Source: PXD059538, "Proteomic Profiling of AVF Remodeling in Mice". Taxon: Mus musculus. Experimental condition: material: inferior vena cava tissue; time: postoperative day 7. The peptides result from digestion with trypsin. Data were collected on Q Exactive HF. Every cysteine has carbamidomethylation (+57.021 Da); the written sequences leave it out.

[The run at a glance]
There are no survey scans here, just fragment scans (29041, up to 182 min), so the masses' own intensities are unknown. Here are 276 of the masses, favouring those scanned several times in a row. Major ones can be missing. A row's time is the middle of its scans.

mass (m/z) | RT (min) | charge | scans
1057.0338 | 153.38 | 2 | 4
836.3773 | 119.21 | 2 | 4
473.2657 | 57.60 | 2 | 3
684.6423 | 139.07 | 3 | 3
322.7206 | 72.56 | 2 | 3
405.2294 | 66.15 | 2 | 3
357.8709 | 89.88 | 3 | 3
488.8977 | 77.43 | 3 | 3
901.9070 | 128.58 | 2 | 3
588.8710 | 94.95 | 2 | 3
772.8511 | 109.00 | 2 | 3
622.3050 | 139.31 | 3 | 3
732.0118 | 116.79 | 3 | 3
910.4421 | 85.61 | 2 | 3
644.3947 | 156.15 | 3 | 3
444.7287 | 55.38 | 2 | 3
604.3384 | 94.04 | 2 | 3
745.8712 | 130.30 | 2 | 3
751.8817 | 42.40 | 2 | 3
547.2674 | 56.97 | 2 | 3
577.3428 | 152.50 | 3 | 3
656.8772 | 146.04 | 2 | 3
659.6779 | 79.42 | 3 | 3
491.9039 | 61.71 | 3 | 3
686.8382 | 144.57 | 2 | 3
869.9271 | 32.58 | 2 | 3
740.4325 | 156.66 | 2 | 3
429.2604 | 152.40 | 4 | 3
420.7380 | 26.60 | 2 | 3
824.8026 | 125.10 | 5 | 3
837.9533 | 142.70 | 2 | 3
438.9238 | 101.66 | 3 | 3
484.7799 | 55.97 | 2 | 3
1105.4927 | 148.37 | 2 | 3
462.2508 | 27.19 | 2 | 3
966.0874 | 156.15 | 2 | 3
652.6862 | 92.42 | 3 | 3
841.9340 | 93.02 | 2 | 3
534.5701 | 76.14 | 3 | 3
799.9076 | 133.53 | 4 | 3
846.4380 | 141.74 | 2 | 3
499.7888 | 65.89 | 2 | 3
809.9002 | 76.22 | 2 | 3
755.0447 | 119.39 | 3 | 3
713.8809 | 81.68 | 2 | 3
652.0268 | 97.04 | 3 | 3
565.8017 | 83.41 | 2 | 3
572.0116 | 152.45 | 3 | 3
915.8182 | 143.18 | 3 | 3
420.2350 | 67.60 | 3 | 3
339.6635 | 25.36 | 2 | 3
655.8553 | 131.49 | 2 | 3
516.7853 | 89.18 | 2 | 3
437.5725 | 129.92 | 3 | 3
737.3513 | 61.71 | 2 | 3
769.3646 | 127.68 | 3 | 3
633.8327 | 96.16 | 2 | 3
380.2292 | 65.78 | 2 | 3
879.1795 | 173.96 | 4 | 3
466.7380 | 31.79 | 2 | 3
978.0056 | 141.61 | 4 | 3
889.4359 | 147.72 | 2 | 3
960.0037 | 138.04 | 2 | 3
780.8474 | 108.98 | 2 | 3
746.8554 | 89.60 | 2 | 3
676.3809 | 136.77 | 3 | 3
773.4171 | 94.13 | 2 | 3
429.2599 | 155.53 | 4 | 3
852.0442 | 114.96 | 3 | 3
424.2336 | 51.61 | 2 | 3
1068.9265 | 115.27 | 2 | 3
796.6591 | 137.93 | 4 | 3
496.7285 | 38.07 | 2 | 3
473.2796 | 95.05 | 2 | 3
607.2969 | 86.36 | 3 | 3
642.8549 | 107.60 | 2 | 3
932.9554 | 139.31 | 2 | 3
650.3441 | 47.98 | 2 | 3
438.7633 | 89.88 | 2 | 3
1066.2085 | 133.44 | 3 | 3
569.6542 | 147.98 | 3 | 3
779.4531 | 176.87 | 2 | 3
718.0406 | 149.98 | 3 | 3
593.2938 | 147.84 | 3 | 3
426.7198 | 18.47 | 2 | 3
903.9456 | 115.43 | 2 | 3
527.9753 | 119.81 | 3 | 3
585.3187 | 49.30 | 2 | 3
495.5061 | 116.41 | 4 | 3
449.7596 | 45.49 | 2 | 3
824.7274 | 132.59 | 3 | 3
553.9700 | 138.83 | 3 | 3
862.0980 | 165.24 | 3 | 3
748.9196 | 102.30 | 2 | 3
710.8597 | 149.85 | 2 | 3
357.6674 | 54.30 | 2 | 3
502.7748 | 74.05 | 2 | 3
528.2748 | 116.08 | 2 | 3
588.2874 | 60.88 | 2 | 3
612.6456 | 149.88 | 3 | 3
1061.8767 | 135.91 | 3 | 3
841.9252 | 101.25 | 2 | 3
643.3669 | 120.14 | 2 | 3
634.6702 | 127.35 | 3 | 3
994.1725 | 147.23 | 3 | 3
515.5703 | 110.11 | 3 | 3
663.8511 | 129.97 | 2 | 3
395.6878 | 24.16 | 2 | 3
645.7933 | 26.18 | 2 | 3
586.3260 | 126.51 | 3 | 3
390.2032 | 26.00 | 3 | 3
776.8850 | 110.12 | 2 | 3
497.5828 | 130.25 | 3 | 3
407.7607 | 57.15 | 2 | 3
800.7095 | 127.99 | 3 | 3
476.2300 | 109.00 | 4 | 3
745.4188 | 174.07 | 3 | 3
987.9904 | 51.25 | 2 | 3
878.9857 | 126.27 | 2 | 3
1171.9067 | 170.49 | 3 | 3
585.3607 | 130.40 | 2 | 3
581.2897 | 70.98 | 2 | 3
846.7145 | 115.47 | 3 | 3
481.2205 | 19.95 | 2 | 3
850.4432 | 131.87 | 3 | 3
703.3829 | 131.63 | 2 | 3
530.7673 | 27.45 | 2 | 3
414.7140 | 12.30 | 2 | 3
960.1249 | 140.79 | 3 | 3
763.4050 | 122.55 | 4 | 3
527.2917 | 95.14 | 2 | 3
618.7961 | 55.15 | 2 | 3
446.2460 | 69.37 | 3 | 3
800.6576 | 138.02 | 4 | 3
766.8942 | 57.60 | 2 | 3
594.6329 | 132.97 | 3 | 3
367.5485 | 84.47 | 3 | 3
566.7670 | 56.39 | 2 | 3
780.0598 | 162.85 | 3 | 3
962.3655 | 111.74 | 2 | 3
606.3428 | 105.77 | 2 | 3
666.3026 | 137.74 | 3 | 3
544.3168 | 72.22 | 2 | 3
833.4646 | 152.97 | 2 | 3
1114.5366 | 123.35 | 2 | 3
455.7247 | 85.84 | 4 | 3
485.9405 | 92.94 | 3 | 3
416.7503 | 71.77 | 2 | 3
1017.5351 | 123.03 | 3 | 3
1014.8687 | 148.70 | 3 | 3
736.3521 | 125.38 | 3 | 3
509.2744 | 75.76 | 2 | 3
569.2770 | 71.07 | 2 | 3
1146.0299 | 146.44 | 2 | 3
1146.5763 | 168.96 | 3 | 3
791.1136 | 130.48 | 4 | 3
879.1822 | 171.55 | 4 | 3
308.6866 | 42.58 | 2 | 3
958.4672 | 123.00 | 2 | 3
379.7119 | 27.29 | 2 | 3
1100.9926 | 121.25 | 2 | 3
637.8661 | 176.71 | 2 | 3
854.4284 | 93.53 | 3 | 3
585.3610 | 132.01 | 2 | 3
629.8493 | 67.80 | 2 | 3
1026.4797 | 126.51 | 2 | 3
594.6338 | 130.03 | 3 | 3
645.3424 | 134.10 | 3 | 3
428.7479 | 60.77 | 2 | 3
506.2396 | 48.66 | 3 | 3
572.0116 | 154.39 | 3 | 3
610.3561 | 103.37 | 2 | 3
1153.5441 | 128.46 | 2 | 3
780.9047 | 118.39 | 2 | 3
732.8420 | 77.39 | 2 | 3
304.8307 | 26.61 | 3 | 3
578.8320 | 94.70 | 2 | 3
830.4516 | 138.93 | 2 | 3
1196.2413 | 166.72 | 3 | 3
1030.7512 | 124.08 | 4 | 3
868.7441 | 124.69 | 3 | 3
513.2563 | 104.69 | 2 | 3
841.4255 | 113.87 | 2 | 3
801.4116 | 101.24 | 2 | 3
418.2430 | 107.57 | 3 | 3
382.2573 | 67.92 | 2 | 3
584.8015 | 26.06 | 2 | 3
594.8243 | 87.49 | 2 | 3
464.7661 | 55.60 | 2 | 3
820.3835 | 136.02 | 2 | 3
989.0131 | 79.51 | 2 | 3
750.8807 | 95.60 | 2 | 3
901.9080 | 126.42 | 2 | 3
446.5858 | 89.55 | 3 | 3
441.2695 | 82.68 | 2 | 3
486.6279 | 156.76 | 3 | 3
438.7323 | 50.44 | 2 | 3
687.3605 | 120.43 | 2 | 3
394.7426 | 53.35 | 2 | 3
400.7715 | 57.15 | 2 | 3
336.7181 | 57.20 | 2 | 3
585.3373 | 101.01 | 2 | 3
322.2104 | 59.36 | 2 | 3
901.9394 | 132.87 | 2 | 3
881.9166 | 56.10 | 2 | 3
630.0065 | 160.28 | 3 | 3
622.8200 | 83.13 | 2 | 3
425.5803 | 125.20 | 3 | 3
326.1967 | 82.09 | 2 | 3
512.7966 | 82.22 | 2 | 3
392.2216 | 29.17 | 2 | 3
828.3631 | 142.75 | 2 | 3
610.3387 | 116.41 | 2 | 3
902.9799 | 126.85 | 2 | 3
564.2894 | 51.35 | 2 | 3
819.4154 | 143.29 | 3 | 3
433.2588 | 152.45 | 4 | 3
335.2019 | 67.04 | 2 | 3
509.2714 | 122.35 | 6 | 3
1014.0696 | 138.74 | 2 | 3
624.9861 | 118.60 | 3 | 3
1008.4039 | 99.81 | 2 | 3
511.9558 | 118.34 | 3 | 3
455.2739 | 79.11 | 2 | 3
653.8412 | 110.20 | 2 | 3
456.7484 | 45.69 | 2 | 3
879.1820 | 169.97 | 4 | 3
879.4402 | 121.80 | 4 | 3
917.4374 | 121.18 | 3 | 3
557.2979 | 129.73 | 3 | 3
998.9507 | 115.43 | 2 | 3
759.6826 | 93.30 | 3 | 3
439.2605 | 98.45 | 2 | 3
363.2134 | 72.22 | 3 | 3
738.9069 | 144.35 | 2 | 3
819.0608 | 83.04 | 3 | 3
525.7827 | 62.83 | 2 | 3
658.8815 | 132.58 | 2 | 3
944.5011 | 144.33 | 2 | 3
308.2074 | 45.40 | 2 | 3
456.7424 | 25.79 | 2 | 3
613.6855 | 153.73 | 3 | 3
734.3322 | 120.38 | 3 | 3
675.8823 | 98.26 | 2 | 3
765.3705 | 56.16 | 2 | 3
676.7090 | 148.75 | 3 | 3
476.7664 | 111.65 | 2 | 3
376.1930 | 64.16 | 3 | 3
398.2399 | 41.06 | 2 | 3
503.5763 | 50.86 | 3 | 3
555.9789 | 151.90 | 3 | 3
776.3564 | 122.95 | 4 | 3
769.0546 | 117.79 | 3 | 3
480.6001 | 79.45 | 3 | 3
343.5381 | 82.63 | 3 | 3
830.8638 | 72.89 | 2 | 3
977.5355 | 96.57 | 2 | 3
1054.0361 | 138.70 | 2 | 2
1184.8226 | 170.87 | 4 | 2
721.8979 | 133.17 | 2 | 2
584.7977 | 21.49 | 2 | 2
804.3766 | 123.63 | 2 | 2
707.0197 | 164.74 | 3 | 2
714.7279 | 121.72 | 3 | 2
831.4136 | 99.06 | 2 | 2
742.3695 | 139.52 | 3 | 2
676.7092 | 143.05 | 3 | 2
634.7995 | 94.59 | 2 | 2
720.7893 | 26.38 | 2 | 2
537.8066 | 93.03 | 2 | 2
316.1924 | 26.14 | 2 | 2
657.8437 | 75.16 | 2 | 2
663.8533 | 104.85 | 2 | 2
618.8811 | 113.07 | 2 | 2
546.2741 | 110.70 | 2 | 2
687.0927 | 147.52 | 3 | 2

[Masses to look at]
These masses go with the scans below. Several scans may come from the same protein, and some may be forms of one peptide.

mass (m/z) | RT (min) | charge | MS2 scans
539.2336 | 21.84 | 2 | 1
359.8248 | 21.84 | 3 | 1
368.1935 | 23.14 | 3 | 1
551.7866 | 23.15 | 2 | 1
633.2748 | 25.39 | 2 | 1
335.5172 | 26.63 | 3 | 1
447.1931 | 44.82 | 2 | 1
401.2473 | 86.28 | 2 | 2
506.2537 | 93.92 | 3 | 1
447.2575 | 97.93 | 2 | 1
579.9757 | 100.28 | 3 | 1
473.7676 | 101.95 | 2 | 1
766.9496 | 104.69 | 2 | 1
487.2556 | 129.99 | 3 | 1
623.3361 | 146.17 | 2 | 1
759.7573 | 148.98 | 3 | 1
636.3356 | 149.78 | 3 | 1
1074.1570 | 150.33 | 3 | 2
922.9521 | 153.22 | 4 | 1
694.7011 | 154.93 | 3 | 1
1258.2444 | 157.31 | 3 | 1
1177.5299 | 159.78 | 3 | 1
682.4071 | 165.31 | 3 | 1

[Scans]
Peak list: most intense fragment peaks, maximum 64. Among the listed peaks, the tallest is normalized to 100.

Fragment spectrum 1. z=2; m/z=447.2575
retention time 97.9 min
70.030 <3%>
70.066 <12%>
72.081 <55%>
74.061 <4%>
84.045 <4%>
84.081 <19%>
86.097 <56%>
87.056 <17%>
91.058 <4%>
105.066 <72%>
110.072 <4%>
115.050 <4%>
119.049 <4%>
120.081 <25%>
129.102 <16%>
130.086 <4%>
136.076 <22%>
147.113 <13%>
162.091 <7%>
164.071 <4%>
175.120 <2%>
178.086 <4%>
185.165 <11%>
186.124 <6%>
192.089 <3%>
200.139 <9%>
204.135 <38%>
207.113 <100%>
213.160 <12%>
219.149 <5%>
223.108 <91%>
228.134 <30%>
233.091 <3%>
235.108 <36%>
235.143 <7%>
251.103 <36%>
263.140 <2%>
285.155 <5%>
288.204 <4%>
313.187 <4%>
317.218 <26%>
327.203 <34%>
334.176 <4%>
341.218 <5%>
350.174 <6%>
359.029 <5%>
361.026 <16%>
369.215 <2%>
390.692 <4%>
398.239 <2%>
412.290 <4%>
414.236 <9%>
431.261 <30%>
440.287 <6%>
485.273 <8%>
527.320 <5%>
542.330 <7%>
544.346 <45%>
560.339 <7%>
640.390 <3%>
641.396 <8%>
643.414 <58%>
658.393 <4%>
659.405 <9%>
Peak identities:
147.113,y1 +K
204.135,y2 +G
228.134,b2 +VQ
327.203,b3 +V
414.236,b4 +S
527.320,b5 +L
129.102,y1-18
130.086,y1-17
186.124,y2-18
350.174,y3-17
200.139,a2
334.176,int(LYG)
72.081,immonium V
84.045,immonium Q-17
84.081,immonium K-17
86.097,immonium L/I
136.076,immonium Y
Plausible peptides: {"VQVSLYGK": "probable"}

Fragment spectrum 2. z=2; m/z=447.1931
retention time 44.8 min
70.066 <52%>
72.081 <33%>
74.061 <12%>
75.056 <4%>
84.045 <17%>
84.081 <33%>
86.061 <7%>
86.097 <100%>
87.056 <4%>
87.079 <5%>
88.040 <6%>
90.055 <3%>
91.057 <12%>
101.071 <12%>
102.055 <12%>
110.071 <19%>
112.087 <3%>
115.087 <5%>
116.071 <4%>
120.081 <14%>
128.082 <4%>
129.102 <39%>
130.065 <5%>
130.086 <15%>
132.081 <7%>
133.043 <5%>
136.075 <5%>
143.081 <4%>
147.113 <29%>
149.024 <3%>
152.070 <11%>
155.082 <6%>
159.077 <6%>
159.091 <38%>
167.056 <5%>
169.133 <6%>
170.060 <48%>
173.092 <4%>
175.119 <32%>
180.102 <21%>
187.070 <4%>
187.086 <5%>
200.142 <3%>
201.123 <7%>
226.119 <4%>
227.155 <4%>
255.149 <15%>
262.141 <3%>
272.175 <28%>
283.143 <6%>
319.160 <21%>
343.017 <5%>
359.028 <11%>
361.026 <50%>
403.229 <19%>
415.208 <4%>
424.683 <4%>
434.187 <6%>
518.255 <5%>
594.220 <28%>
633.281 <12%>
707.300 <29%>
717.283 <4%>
Peak identities:
147.113,y1 +K
262.141,y2 +D
319.160,y3 +G
434.187,y4 +D
594.220,y5 +C
707.300,y6 +L
129.102,y1-18
130.086,y1-17
272.175,a2
84.081,immonium K-17
86.097,immonium L/I
88.040,immonium D
133.043,immonium C(cam)
159.091,immonium W
Plausible peptides: {"WLCDGDK": "secure"}

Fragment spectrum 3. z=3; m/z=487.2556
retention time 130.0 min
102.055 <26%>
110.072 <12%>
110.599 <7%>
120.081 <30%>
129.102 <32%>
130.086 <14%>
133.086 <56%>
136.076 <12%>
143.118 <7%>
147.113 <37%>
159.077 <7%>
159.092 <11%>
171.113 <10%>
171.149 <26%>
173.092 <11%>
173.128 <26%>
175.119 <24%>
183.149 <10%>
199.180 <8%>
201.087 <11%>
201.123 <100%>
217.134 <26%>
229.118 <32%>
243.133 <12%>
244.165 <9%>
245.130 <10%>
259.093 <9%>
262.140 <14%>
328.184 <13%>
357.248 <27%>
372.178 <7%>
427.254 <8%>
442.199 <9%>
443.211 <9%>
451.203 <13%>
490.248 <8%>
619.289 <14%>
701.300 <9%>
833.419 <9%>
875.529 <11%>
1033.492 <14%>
Peak identities:
147.113,y1 +K
262.140,y2 +D
490.248,y4 +DL
619.289,y5 +E
833.419,y7 +TL
1033.492,y9 +AE
229.118,b2 +DI
328.184,b3 +V
427.254,b4 +V
129.102,y1-18
130.086,y1-17
201.123,a2
102.055,immonium E
Plausible peptides: {"DIVVAETLEDLDK": "secure"}

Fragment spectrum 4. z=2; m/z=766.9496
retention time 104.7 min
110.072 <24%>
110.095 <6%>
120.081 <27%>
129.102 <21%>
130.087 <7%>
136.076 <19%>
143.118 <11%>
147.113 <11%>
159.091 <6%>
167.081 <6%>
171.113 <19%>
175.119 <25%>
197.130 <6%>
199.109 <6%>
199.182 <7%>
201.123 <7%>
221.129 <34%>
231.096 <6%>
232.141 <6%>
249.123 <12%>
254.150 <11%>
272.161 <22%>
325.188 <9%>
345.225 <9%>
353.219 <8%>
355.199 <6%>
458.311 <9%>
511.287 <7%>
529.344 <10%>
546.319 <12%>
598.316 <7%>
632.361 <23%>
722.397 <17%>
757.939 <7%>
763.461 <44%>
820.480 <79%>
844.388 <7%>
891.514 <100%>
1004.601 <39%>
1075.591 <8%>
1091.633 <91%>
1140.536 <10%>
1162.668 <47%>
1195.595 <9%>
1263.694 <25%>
Peak identities:
175.119,y1 +R
232.141,y2 +G
345.225,y3 +L
458.311,y4 +I
529.344,y5 +A
763.461,y7 +PH
820.480,y8 +G
891.514,y9 +A
1004.601,y10 +L
1091.633,y11 +S
546.319,y11^2+
1162.668,y12 +A
632.361,y13^2+ +T
1075.591,b12
353.219,b4-18
511.287,b6-18
129.102,a2
757.939,precursor-18^2+
143.118,int(GL-28)
171.113,int(GL)
201.123,int(SL)
254.150,int(GLT-18)
272.161,int(GLT)
110.072,immonium H
Plausible peptides: {"VGLTASLAGPHAILGR": "secure"}

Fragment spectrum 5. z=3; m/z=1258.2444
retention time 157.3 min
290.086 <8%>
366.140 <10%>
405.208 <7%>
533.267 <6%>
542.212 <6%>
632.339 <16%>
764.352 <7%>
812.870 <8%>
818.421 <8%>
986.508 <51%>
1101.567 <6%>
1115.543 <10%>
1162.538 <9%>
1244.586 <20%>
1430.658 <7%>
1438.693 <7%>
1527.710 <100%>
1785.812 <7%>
Peak identities:
405.208,y3 +TER
533.267,y4 +Q
632.339,y5 +V
818.421,y6 +W
986.508,y8 +PA
1115.543,y9 +E
1244.586,y10 +E
1430.658,y12 +GE
1527.710,y13 +P
764.352,y13^2+
1785.812,y15 +EE
1162.538,b10
1438.693,b12 +YI
812.870,b14^2+ +AD
542.212,int(PGEEE)
Plausible peptides: {"NKDGYVQVEEYIADLYSEEPGEEEPAWVQTER": "probable"}

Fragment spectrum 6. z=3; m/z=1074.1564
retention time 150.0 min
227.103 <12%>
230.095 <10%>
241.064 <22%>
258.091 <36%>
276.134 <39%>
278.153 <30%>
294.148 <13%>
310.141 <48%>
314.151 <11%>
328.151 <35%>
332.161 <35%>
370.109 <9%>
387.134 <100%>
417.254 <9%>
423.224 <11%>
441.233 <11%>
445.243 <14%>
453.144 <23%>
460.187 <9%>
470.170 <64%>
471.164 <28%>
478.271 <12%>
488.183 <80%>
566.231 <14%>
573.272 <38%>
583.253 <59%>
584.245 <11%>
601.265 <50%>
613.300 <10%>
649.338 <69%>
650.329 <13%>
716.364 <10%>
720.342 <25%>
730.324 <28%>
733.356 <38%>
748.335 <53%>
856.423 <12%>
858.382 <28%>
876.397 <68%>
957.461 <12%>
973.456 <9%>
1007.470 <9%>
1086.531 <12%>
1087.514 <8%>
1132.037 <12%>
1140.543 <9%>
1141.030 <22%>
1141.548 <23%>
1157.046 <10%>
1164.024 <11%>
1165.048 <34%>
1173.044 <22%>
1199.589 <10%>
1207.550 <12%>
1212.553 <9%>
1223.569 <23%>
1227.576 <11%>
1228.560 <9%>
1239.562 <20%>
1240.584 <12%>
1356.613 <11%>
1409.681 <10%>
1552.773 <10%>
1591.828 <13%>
Peak identities:
278.153,y2 +MK
478.271,y4 +SI
856.423,y7 +TYN
957.461,y8 +T
1086.531,y9 +E
1239.562,y10 +H(ox)
1409.681,y12 +GI
1007.470,y18^2+
1173.044,y21^2+ +PSF
258.091,b2 +CP
387.134,b3 +E
488.183,b4 +T
601.265,b5 +L
748.335,b6 +F
876.397,b7 +Q
973.456,b8 +P
1207.550,b10 +SF
1164.024,y21-18^2+
1228.560,y22-17^2+
470.170,b4-18
583.253,b5-18
730.324,b6-18
858.382,b7-18
230.095,a2
460.187,a4
573.272,a5
720.342,a6
227.103,int(PE)
276.134,int(FQ)
310.141,int(PET-18)
314.151,int(PSF-18)
328.151,int(PET)
332.161,int(PSF)
441.233,int(PETL)
445.243,int(PSFI)
716.364,int(PETLFQ)
Plausible peptides: {"CPETLFQPSFIGM(ox)ESAGIH(ox)ETTYNSIMK": "uncertain", "CPETLFQPSFIGM(ox)ESAGIHETTYNSIM(ox)K": "uncertain"}
The peaks do not settle the modification site.

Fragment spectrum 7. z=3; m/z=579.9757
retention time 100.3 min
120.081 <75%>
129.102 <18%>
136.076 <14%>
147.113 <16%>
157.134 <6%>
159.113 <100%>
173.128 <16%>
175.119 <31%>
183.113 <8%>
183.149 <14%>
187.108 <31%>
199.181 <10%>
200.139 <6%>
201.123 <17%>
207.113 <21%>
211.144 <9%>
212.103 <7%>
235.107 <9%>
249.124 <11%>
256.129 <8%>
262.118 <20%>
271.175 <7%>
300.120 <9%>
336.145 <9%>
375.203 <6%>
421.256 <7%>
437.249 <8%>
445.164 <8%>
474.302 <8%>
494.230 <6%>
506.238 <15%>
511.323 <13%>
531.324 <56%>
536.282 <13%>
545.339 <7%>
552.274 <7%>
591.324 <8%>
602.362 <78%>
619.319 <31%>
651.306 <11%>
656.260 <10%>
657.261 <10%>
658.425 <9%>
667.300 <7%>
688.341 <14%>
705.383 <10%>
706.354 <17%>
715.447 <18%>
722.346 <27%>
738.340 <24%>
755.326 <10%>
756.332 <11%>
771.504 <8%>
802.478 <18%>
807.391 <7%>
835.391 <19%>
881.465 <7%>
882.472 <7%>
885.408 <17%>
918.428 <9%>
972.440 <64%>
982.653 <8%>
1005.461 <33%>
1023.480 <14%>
Peak identities:
175.119,y1 +R
474.302,y4 +SVL
531.324,y5 +G
602.362,y6 +A
715.447,y7 +I
802.478,y8 +S
506.238,b4
619.319,b5 +I
706.354,b6 +S
835.391,b7 +E
1023.480,b9 +TS
271.175,y2-17
688.341,b6-18
918.428,b8-18
1005.461,b9-18
591.324,a5
136.076,immonium Y
Plausible peptides: {"RDAYISETSIAGSVLR": "secure"}

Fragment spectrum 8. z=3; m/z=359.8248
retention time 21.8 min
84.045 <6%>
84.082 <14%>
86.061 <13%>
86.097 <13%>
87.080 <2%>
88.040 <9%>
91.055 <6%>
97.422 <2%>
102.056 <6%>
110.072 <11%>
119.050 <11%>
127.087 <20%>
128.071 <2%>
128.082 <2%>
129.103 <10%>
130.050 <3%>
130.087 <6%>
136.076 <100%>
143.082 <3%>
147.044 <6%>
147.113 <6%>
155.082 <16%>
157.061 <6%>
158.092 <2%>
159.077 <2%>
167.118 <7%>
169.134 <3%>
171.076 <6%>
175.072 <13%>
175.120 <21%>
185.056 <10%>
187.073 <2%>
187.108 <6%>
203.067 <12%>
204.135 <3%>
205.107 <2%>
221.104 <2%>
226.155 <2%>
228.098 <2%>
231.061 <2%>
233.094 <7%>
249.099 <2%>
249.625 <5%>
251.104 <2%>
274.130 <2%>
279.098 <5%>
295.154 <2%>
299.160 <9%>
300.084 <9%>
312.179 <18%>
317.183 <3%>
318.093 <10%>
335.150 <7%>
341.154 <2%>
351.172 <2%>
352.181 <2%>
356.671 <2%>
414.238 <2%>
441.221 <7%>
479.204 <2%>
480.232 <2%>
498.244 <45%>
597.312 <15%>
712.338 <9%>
Peak identities:
175.120,y1 +R
312.179,y2 +H
441.221,y3 +E
498.244,y4 +G
249.625,y4^2+
597.312,y5 +V
299.160,y5^2+
712.338,y6 +D
356.671,y6^2+
279.098,b2 +YD
158.092,y1-17
295.154,y2-17
480.232,y4-18
251.104,a2
159.077,int(GE-28)
175.072,int(DS-28)
185.056,int(DS-18)
187.073,int(GE)
203.067,int(DS)
300.084,int(DSD-18)
318.093,int(DSD)
84.045,immonium E-18
88.040,immonium D
102.056,immonium E
110.072,immonium H
136.076,immonium Y
Plausible peptides: {"YDSDVGEHR": "secure"}

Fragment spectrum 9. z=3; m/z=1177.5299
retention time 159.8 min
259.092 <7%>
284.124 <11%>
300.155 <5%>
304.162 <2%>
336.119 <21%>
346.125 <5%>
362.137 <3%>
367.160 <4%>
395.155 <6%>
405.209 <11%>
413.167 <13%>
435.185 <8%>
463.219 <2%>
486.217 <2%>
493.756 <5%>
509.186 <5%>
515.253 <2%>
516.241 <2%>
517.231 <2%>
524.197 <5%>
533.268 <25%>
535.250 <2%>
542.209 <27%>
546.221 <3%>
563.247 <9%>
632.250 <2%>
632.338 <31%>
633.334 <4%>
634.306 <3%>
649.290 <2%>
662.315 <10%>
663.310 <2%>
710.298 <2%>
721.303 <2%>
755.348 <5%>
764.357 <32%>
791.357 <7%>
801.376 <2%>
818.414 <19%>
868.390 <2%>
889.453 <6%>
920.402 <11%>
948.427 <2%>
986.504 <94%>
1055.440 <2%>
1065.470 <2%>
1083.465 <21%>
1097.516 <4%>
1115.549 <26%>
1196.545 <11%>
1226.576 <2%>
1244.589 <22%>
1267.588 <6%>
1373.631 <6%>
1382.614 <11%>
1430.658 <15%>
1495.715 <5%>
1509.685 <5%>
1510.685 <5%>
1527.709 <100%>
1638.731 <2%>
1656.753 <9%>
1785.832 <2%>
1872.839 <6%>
Compared with scan 5, the neutral mass is about 242.14 Da lighter. Shared peaks include scan 5's y5, y6, y8, y9, y10, y12, y13 and y13^2+. Shifted by that mass: that scan's b10 to 920.402 (b8 here), b12 to 1196.545 (b10 here).
Peak identities:
304.162,y2 +ER
405.209,y3 +T
533.268,y4 +Q
632.338,y5 +V
818.414,y6 +W
889.453,y7 +A
986.504,y8 +P
493.756,y8^2+
1115.549,y9 +E
1244.589,y10 +E
1373.631,y11 +E
1430.658,y12 +G
1527.709,y13 +P
764.357,y13^2+
1656.753,y14 +E
1872.839,y16 +SE
336.119,b3 +DGY
435.185,b4 +V
563.247,b5 +Q
662.315,b6 +V
791.357,b7 +E
920.402,b8 +E
1083.465,b9 +Y
1196.545,b10 +I
1267.588,b11 +A
1382.614,b12 +D
515.253,y4-18
516.241,y4-17
1226.576,y10-18
1509.685,y13-18
1510.685,y13-17
755.348,y13-18^2+
1638.731,y14-18
546.221,b5-17
535.250,a5
259.092,int(EE)
284.124,int(EPG)
300.155,int(IAD)
346.125,int(SEE)
413.167,int(EEPG)
463.219,int(YIAD)
486.217,int(QVEE)
509.186,int(YSEE)
542.209,int(PGEEE)
Plausible peptides: {"DGYVQVEEYIADLYSEEPGEEEPAWVQTER": "secure"}

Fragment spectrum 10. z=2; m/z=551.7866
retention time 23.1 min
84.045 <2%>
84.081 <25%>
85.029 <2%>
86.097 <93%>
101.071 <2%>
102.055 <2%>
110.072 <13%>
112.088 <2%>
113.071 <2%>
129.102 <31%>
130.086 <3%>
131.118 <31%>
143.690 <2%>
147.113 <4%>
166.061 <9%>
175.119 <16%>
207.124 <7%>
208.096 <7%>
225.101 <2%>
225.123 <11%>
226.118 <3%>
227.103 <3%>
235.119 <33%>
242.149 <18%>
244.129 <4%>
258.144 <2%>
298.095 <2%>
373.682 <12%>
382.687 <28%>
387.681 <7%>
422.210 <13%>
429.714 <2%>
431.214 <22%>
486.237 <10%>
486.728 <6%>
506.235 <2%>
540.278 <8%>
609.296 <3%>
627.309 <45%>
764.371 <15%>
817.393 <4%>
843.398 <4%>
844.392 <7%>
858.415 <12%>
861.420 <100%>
Peak identities:
175.119,y1 +R
540.278,y4 +TTY
627.309,y5 +S
764.371,y6 +H
382.687,y6^2+
861.420,y7 +P
431.214,y7^2+
242.149,b2 +IQ
609.296,y5-18
373.682,y6-18^2+
844.392,y7-17
486.237,y8-18^2+
486.728,y8-17^2+
225.123,b2-17
207.124,int(PH-28)
226.118,int(QP)
235.119,int(PH)
84.045,immonium Q-17
86.097,immonium L/I
101.071,immonium Q
110.072,immonium H
112.088,immonium R-17
Plausible peptides: {"IQPHSTTYR": "secure"}

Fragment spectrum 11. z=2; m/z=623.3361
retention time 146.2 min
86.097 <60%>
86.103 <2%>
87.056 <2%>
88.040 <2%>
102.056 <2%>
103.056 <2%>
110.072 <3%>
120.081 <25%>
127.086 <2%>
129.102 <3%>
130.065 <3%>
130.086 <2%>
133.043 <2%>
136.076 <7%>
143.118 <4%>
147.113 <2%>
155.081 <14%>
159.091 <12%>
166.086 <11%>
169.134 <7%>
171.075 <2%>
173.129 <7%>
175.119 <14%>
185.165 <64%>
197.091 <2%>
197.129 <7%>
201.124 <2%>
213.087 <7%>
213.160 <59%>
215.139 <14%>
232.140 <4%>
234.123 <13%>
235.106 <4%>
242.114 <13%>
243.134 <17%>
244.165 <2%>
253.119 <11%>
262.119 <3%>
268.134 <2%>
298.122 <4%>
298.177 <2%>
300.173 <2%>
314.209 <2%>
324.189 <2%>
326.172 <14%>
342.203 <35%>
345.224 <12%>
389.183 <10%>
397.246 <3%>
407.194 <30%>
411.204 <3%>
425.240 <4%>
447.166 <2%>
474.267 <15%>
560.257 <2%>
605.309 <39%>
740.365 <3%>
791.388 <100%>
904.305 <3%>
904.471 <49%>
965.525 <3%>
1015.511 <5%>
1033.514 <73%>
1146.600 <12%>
Peak identities:
175.119,y1 +R
232.140,y2 +G
345.224,y3 +L
474.267,y4 +E
605.309,y5 +M
791.388,y6 +W
904.471,y7 +I
1033.514,y8 +E
1146.600,y9 +L
213.160,b2 +VL
342.203,b3 +E
1015.511,y8-18
324.189,b3-18
185.165,a2
314.209,a3
215.139,int(LE-28)
243.134,int(LE)
300.173,int(IW)
447.166,int(WME)
560.257,int(EIWM)
86.097,immonium L/I
102.056,immonium E
159.091,immonium W
Plausible peptides: {"VLEIWMELGR": "secure"}

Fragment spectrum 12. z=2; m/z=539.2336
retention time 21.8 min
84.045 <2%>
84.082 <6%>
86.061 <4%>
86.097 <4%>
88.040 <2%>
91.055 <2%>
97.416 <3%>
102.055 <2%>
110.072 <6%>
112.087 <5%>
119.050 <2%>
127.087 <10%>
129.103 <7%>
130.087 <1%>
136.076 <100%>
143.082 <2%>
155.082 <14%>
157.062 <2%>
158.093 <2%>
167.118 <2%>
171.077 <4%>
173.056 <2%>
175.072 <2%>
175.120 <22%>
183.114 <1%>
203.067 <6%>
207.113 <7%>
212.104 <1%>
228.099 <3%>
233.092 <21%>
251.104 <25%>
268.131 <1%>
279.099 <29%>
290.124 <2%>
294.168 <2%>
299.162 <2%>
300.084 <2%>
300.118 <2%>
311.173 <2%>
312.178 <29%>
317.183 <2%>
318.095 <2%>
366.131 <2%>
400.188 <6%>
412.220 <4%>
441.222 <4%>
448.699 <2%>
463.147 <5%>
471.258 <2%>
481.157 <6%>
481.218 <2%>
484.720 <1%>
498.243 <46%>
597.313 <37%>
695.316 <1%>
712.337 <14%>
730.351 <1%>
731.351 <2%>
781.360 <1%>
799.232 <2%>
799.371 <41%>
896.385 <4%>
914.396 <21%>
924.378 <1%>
Same neutral mass as scan 8, in a different charge state and at about the same time. Shared peaks include scan 8's b2, y1, y2, y3, y4, y5, y5^2+ and y6.
Peak identities:
175.120,y1 +R
312.178,y2 +H
441.222,y3 +E
498.243,y4 +G
597.313,y5 +V
299.162,y5^2+
712.337,y6 +D
799.371,y7 +S
400.188,y7^2+
914.396,y8 +D
279.099,b2 +YD
366.131,b3 +S
481.157,b4 +D
158.093,y1-17
294.168,y2-18
481.218,y4-17
695.316,y6-17
781.360,y7-18
896.385,y8-18
448.699,y8-18^2+
463.147,b4-18
251.104,a2
175.072,int(DS-28)
203.067,int(DS)
300.084,int(DSD-18)
318.095,int(DSD)
84.045,immonium E-18
88.040,immonium D
102.055,immonium E
110.072,immonium H
112.087,immonium R-17
136.076,immonium Y
Plausible peptides: {"YDSDVGEHR": "secure"}

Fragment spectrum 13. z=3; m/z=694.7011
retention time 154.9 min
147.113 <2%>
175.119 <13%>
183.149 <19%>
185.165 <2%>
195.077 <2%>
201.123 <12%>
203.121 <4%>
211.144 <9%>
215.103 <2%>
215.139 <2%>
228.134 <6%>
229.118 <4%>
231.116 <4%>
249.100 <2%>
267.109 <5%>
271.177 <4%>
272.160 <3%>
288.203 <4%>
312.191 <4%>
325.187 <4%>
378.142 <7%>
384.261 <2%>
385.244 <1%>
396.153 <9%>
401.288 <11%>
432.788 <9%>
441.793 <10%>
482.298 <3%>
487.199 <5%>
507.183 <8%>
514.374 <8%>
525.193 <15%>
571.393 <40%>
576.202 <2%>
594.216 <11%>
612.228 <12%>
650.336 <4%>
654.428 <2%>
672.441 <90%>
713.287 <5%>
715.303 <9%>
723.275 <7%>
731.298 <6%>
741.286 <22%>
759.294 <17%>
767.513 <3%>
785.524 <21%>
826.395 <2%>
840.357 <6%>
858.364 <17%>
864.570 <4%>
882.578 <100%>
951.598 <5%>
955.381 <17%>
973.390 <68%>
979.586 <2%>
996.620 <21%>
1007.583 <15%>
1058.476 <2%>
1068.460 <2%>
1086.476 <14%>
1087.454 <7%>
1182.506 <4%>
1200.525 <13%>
Peak identities:
175.119,y1 +R
288.203,y2 +L
401.288,y3 +I
514.374,y4 +I
571.393,y5 +G
672.441,y6 +T
785.524,y7 +L
882.578,y8 +P
441.793,y8^2+
996.620,y9 +N
396.153,b3 +EEH
525.193,b4 +E
612.228,b5 +S
759.294,b6 +F
858.364,b7 +V
973.390,b8 +D
487.199,b8^2+
1086.476,b9 +I
1200.525,b10 +N
271.177,y2-17
384.261,y3-17
654.428,y6-18
767.513,y7-18
864.570,y8-18
432.788,y8-18^2+
979.586,y9-17
378.142,b3-18
507.183,b4-18
594.216,b5-18
741.286,b6-18
840.357,b7-18
955.381,b8-18
1068.460,b9-18
1182.506,b10-18
731.298,a6
1058.476,a9
183.149,int(PL-28)
201.123,int(DI-28)
211.144,int(PL)
215.103,int(VD)
215.139,int(LT)
228.134,int(IN)
229.118,int(DI)
249.100,int(EH-18)
267.109,int(EH)
272.160,int(LTG)
312.191,int(PLT)
325.187,int(INP)
385.244,int(LTGI)
482.298,int(PLTGI)
Plausible peptides: {"EEHESFVDINPLTGIILR": "secure"}

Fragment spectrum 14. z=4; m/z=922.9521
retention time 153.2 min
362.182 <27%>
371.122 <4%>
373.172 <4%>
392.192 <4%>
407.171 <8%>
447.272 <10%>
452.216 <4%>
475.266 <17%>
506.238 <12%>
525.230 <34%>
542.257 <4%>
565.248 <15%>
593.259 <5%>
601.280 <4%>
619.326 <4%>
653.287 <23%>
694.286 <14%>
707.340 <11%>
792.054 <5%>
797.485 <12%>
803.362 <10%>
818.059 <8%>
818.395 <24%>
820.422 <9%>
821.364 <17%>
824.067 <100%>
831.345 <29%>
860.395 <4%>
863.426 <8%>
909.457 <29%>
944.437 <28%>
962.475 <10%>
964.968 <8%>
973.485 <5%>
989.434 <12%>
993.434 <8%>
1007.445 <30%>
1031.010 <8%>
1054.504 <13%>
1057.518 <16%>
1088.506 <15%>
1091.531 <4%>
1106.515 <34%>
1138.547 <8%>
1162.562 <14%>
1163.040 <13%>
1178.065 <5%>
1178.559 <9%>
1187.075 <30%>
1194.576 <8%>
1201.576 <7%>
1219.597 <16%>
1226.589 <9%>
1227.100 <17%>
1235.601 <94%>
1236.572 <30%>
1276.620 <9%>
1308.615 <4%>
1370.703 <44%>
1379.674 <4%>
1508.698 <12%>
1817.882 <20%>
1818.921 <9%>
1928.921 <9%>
Peak identities:
565.248,y5
694.286,y6 +E
831.345,y7 +H
944.437,y8 +L
1057.518,y9 +L
1194.576,y10 +H
1308.615,y11 +N
1379.674,y12 +A
1508.698,y13 +E
1817.882,y16 +PLV
909.457,y16^2+
973.485,y17^2+ +Q
1031.010,y18^2+ +D
1138.547,y20^2+ +SQ
1187.075,y21^2+ +P
1235.601,y22^2+ +P
824.067,y22^3+
373.172,b4
601.280,b6 +EV
821.364,b8 +GY
1007.445,b9 +W
1106.515,b10 +V
1219.597,b11 +L
407.171,y7-18^2+
1928.921,y17-17
964.968,y17-17^2+
1178.065,y21-18^2+
1178.559,y21-17^2+
1226.589,y22-18^2+
1227.100,y22-17^2+
803.362,b8-18
989.434,b9-18
1088.506,b10-18
1201.576,b11-18
506.238,int(VGYW)
525.230,int(PPSQD)
653.287,int(PPSQDQ)
Plausible peptides: {"LDGSEVGYWVLPPSQDQPLVEANHLLHESDTDK": "secure"}

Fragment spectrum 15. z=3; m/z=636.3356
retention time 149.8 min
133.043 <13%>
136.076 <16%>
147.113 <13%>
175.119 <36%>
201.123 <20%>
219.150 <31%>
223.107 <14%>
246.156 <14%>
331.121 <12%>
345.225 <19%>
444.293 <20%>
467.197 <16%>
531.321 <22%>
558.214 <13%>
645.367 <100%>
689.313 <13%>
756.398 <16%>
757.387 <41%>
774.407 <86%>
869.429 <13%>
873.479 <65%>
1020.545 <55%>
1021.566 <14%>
Peak identities:
175.119,y1 +R
246.156,y2 +A
345.225,y3 +V
444.293,y4 +V
531.321,y5 +S
645.367,y6 +N
774.407,y7 +E
873.479,y8 +V
1020.545,y9 +F
689.313,b7
756.398,y7-18
757.387,y7-17
558.214,b6-18
869.429,b9-18
Plausible peptides: {"SGTSQDIVVFVENSVVAR": "secure"}

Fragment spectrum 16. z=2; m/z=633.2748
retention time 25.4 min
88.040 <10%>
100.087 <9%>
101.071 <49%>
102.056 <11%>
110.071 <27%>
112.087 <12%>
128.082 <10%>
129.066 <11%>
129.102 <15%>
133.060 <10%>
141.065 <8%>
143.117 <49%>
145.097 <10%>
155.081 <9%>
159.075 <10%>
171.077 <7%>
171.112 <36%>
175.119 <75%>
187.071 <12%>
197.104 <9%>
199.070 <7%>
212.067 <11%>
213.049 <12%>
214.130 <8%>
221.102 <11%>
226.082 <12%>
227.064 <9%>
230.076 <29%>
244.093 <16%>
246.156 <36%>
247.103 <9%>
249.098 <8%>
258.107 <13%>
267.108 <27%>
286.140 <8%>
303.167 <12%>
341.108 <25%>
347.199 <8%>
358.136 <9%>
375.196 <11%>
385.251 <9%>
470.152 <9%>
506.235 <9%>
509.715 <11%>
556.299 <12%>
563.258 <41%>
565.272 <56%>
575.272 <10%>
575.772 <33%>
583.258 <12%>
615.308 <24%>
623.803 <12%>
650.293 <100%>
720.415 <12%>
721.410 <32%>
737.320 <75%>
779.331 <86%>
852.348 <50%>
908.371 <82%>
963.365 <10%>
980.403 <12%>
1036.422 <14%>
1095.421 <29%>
Peak identities:
175.119,y1 +R
347.199,y3 +AT
565.272,y5 +SM
737.320,y7 +GD
852.348,y8 +D
980.403,y9 +Q
1095.421,y10 +D
171.112,b2 +VA
286.140,b3 +D
143.117,a2
88.040,immonium D
101.071,immonium Q
112.087,immonium R-17
Plausible peptides: {"VADQDGDSMATR": "secure"}
Further peaks fit a co-eluting peptide: DNQEESGMEAR [z=2] - b2 230.076, y2 246.156, b3 358.136, y3 375.196, y4 506.235, y5 563.258, y6 650.293, y7 779.331, y8 908.371

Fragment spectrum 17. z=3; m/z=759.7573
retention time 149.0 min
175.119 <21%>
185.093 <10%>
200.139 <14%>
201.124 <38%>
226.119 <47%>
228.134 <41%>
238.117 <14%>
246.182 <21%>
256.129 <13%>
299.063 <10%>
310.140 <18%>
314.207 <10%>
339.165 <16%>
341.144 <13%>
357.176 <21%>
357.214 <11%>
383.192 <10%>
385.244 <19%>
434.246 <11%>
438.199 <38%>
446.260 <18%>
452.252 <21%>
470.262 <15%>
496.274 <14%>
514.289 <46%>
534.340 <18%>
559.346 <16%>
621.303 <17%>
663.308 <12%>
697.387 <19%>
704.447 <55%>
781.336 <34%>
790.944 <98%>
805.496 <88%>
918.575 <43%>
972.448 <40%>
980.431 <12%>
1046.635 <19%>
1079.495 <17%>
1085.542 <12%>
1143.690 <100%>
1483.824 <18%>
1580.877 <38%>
Peak identities:
175.119,y1 +R
534.340,y4 +VLF
704.447,y6 +GL
805.496,y7 +T
918.575,y8 +I
1046.635,y9 +Q
1143.690,y10 +P
1483.824,y13 +PDQ
1580.877,y14 +P
790.944,y14^2+
228.134,b2 +VQ
697.387,b7
200.139,a2
185.093,int(PS)
226.119,int(QP)
238.117,int(PSA-18)
256.129,int(PSA)
310.140,int(PPD)
341.144,int(PDQ)
357.176,int(PSAT)
385.244,int(ITGL)
438.199,int(PPDQ)
470.262,int(PSATL)
663.308,int(PPDQPQ)
Plausible peptides: {"VQPSATLPPDQPQITGLVLFR": "secure"}

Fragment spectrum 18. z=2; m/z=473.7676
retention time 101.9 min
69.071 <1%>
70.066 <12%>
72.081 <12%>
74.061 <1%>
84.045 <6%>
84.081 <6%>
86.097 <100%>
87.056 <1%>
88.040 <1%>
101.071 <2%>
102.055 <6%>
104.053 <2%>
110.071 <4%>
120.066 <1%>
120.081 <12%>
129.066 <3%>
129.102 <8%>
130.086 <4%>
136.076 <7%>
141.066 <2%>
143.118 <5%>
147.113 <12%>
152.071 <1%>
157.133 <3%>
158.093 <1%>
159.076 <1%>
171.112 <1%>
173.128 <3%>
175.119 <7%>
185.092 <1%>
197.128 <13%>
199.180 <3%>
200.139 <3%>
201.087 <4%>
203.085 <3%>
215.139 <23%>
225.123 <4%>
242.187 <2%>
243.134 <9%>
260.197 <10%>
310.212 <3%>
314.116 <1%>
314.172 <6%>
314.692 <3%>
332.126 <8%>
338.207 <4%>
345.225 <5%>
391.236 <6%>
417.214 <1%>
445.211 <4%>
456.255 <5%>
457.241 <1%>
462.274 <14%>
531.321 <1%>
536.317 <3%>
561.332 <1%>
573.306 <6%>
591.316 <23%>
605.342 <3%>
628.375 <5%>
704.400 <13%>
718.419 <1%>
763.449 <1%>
Peak identities:
147.113,y1 +K
260.197,y2 +L
391.236,y3 +M
462.274,y4 +A
591.316,y5 +E
704.400,y6 +I
243.134,b2 +EL
129.102,y1-18
130.086,y1-17
242.187,y2-18
573.306,y5-18
225.123,b2-18
338.207,b3-18
102.055,a1
215.139,a2
201.087,int(EA)
203.085,int(AM)
314.116,int(EAM-18)
314.172,int(IEA)
332.126,int(EAM)
445.211,int(IEAM)
84.045,immonium E-18
84.081,immonium K-17
86.097,immonium L/I
104.053,immonium M
Plausible peptides: {"ELIEAMLK": "secure"}

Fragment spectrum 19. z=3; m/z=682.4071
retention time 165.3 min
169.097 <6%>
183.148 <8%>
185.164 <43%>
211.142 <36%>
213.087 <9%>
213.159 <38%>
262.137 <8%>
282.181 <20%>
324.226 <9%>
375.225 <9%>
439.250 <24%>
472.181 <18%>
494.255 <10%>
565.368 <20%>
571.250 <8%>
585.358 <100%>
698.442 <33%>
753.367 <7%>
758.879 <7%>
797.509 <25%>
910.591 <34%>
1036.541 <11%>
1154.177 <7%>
Peak identities:
262.137,y2 +DK
375.225,y3 +L
585.358,y5 +PL
698.442,y6 +I
797.509,y7 +V
910.591,y8 +L
213.159,b2 +LV
565.368,b6
1036.541,b10
185.164,a2
169.097,int(AP)
183.148,int(PL-28)
211.142,int(PL)
213.087,int(PD)
282.181,int(APL)
324.226,int(IPL)
439.250,int(PLLD)
472.181,int(PDMQ)
494.255,int(PLAPD)
571.250,int(PDMQV)
Plausible peptides: {"LVAPLAPDMQVLVIPLLDK": "secure"}

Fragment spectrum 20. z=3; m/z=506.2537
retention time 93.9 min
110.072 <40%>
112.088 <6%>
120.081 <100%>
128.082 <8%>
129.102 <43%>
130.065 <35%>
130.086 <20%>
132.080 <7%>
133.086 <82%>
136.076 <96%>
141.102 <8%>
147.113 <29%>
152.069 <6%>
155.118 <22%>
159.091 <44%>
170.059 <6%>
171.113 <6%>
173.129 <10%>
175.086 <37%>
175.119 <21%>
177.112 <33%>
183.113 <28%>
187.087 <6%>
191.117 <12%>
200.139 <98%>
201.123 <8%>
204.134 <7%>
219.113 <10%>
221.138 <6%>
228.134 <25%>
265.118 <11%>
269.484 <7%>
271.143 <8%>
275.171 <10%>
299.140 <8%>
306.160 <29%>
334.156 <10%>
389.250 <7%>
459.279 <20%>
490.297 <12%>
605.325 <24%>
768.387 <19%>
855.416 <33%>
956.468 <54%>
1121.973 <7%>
Peak identities:
147.113,y1 +K
389.250,y3 +NK
490.297,y4 +T
605.325,y5 +D
768.387,y6 +Y
855.416,y7 +S
956.468,y8 +T
228.134,b2 +NL
129.102,y1-18
130.086,y1-17
200.139,a2
306.160,int(FW-28)
334.156,int(FW)
120.081,immonium F
136.076,immonium Y
159.091,immonium W
Plausible peptides: {"NLFWTSYDTNKK": "secure"}

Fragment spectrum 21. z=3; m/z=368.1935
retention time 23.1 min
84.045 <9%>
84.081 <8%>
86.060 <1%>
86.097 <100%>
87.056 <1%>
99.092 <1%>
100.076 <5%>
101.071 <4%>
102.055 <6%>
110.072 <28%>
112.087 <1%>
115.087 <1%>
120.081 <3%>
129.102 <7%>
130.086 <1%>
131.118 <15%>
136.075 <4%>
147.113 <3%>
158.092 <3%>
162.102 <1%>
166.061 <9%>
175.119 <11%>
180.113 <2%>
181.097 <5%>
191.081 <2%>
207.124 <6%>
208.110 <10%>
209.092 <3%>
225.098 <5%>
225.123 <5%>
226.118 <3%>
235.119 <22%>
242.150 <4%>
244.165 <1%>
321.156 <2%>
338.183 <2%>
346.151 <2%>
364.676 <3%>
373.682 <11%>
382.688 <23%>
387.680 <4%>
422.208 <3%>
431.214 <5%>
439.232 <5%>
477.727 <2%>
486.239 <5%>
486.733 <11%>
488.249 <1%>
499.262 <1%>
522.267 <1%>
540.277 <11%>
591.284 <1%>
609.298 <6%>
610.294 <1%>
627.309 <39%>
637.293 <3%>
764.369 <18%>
The same neutral mass as scan 10, at another charge and at about the same time. Shared peaks include that scan's b2, y1, y4, y5, y6, y6^2+ and y7^2+.
Peak identities:
175.119,y1 +R
338.183,y2 +Y
439.232,y3 +T
540.277,y4 +T
627.309,y5 +S
764.369,y6 +H
382.688,y6^2+
431.214,y7^2+ +P
242.150,b2 +IQ
158.092,y1-17
321.156,y2-17
422.208,y3-17
522.267,y4-18
609.298,y5-18
373.682,y6-18^2+
486.239,y8-18^2+
486.733,y8-17^2+
225.123,b2-17
207.124,int(PH-28)
225.098,int(HS)
226.118,int(QP)
235.119,int(PH)
84.045,immonium Q-17
86.097,immonium L/I
101.071,immonium Q
110.072,immonium H
112.087,immonium R-17
136.075,immonium Y
Plausible peptides: {"IQPHSTTYR": "secure"}

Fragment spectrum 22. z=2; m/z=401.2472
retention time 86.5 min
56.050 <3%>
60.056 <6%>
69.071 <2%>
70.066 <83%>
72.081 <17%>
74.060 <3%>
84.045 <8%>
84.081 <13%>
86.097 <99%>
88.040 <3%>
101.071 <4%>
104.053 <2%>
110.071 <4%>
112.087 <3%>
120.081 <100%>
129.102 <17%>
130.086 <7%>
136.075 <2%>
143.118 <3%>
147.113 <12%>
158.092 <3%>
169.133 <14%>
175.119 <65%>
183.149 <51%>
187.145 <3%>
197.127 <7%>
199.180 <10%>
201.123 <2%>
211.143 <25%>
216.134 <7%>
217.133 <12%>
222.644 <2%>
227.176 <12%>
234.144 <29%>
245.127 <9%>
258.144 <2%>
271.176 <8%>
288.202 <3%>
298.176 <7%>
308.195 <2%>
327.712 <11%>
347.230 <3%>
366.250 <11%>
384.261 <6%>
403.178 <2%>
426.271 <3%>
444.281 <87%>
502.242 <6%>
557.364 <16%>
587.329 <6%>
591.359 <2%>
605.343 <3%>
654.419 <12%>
Peak identities:
147.113,y1 +K
234.144,y2 +S
347.230,y3 +I
444.281,y4 +P
222.644,y4^2+
557.364,y5 +I
654.419,y6 +P
327.712,y6^2+
245.127,b2 +FP
129.102,y1-18
130.086,y1-17
216.134,y2-18
426.271,y4-18
217.133,a2
183.149,int(PI-28)
201.123,int(IS)
211.143,int(PI)
298.176,int(PIS)
308.195,int(PIP)
70.066,immonium P
84.081,immonium K-17
86.097,immonium L/I
120.081,immonium F
Plausible peptides: {"FPIPISK": "probable", "FPLPLSK": "outside chance"}
I/L variants: identical fragment masses.

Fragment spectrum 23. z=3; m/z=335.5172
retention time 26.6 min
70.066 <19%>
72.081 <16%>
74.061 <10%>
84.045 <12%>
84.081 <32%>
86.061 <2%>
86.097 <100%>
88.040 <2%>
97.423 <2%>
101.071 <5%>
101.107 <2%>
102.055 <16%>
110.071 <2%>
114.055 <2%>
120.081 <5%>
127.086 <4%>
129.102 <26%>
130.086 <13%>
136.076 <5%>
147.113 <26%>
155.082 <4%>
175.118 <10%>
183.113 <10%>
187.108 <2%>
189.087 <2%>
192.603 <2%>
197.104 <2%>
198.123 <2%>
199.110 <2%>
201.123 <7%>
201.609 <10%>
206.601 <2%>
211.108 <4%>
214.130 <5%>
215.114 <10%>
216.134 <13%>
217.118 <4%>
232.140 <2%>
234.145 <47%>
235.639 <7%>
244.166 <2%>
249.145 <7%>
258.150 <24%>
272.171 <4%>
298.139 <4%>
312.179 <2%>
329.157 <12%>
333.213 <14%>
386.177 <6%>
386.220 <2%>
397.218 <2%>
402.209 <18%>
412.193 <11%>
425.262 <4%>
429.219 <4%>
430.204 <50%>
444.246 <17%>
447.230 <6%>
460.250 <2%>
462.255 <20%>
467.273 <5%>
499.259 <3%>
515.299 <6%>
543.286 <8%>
Peak identities:
147.113,y1 +K
74.061,y1^2+
234.145,y2 +S
333.213,y3 +V
462.255,y4 +E
214.130,b2 +GR
329.157,b3 +D
430.204,b4 +T
543.286,b5 +I
129.102,y1-18
130.086,y1-17
216.134,y2-18
217.118,y2-17
444.246,y4-18
197.104,b2-17
412.193,b4-18
206.601,b4-18^2+
402.209,a4
187.108,int(VS)
72.081,immonium V
84.045,immonium E-18
84.081,immonium K-17
86.097,immonium L/I
88.040,immonium D
101.107,immonium K
102.055,immonium E
Plausible peptides: {"GRDTIEVSK": "secure"}

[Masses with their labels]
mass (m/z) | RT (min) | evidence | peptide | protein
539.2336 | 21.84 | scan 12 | YDSDVGEHR | H2-Ab1
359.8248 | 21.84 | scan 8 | YDSDVGEHR | H2-Ab1
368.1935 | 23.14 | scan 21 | IQPHSTTYR | F13b
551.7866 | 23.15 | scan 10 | IQPHSTTYR | F13b
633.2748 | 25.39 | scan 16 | VADQDGDSMATR | Rcn3
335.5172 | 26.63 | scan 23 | GRDTIEVSK | Lrp1
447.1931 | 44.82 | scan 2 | WLCDGDK | Lrp1
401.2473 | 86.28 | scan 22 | FPIPISK | Aoc1l3
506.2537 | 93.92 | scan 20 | NLFWTSYDTNKK | Lrp1
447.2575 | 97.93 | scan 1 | VQVSLYGK | Ptch2
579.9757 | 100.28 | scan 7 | RDAYISETSIAGSVLR | F13b
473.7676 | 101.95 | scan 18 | ELIEAMLK | Scarb2
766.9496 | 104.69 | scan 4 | VGLTASLAGPHAILGR | Sod3
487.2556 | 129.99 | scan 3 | DIVVAETLEDLDK | Rcn3
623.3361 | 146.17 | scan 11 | VLEIWMELGR | Sod3
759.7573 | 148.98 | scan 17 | VQPSATLPPDQPQITGLVLFR | Sod3
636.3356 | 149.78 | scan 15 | SGTSQDIVVFVENSVVAR | Pros1
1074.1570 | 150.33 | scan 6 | CPETLFQPSFIGM(ox)ESAGIH(ox)ETTYNSIMK (site uncertain) | Acta2 (or a close relative)
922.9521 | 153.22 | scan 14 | LDGSEVGYWVLPPSQDQPLVEANHLLHESDTDK | Rcn3
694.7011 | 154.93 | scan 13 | EEHESFVDINPLTGIILR | Scarb2
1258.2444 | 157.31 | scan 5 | NKDGYVQVEEYIADLYSEEPGEEEPAWVQTER | Rcn3
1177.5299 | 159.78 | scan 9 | DGYVQVEEYIADLYSEEPGEEEPAWVQTER | Rcn3
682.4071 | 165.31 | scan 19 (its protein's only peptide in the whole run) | LVAPLAPDMQVLVIPLLDK | Pde2a (rests on one peptide)

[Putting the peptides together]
- Scans 2, 20 and 23: 3 peptides of Prolow-density lipoprotein receptor-related protein 1 (Lrp1, Q91ZX7). These scans cover residues 1672-1683, 2793-2799 and 3123-3131 of its 4545 residues.
- Scans 3, 5, 9, 14 and 16: 5 peptides of Reticulocalbin-3 (Rcn3, Q8BH97). These scans cover residues 174-185, 202-246 and 261-293 of its 328 residues.
- Scans 4, 11 and 17: 3 peptides of Extracellular superoxide dismutase [Cu-Zn] (Sod3, O09164). These scans cover residues 55-64, 79-99 and 175-190 of its 251 residues.
- Scans 7, 10 and 21: 2 peptides of Coagulation factor XIII B chain (F13b, Q07968). These scans cover residues 286-294 and 619-634 of its 669 residues.
- Scans 13 and 18: 2 peptides of Lysosome membrane protein 2 (Scarb2, O35114). These scans cover residues 154-161 and 361-378 of its 478 residues.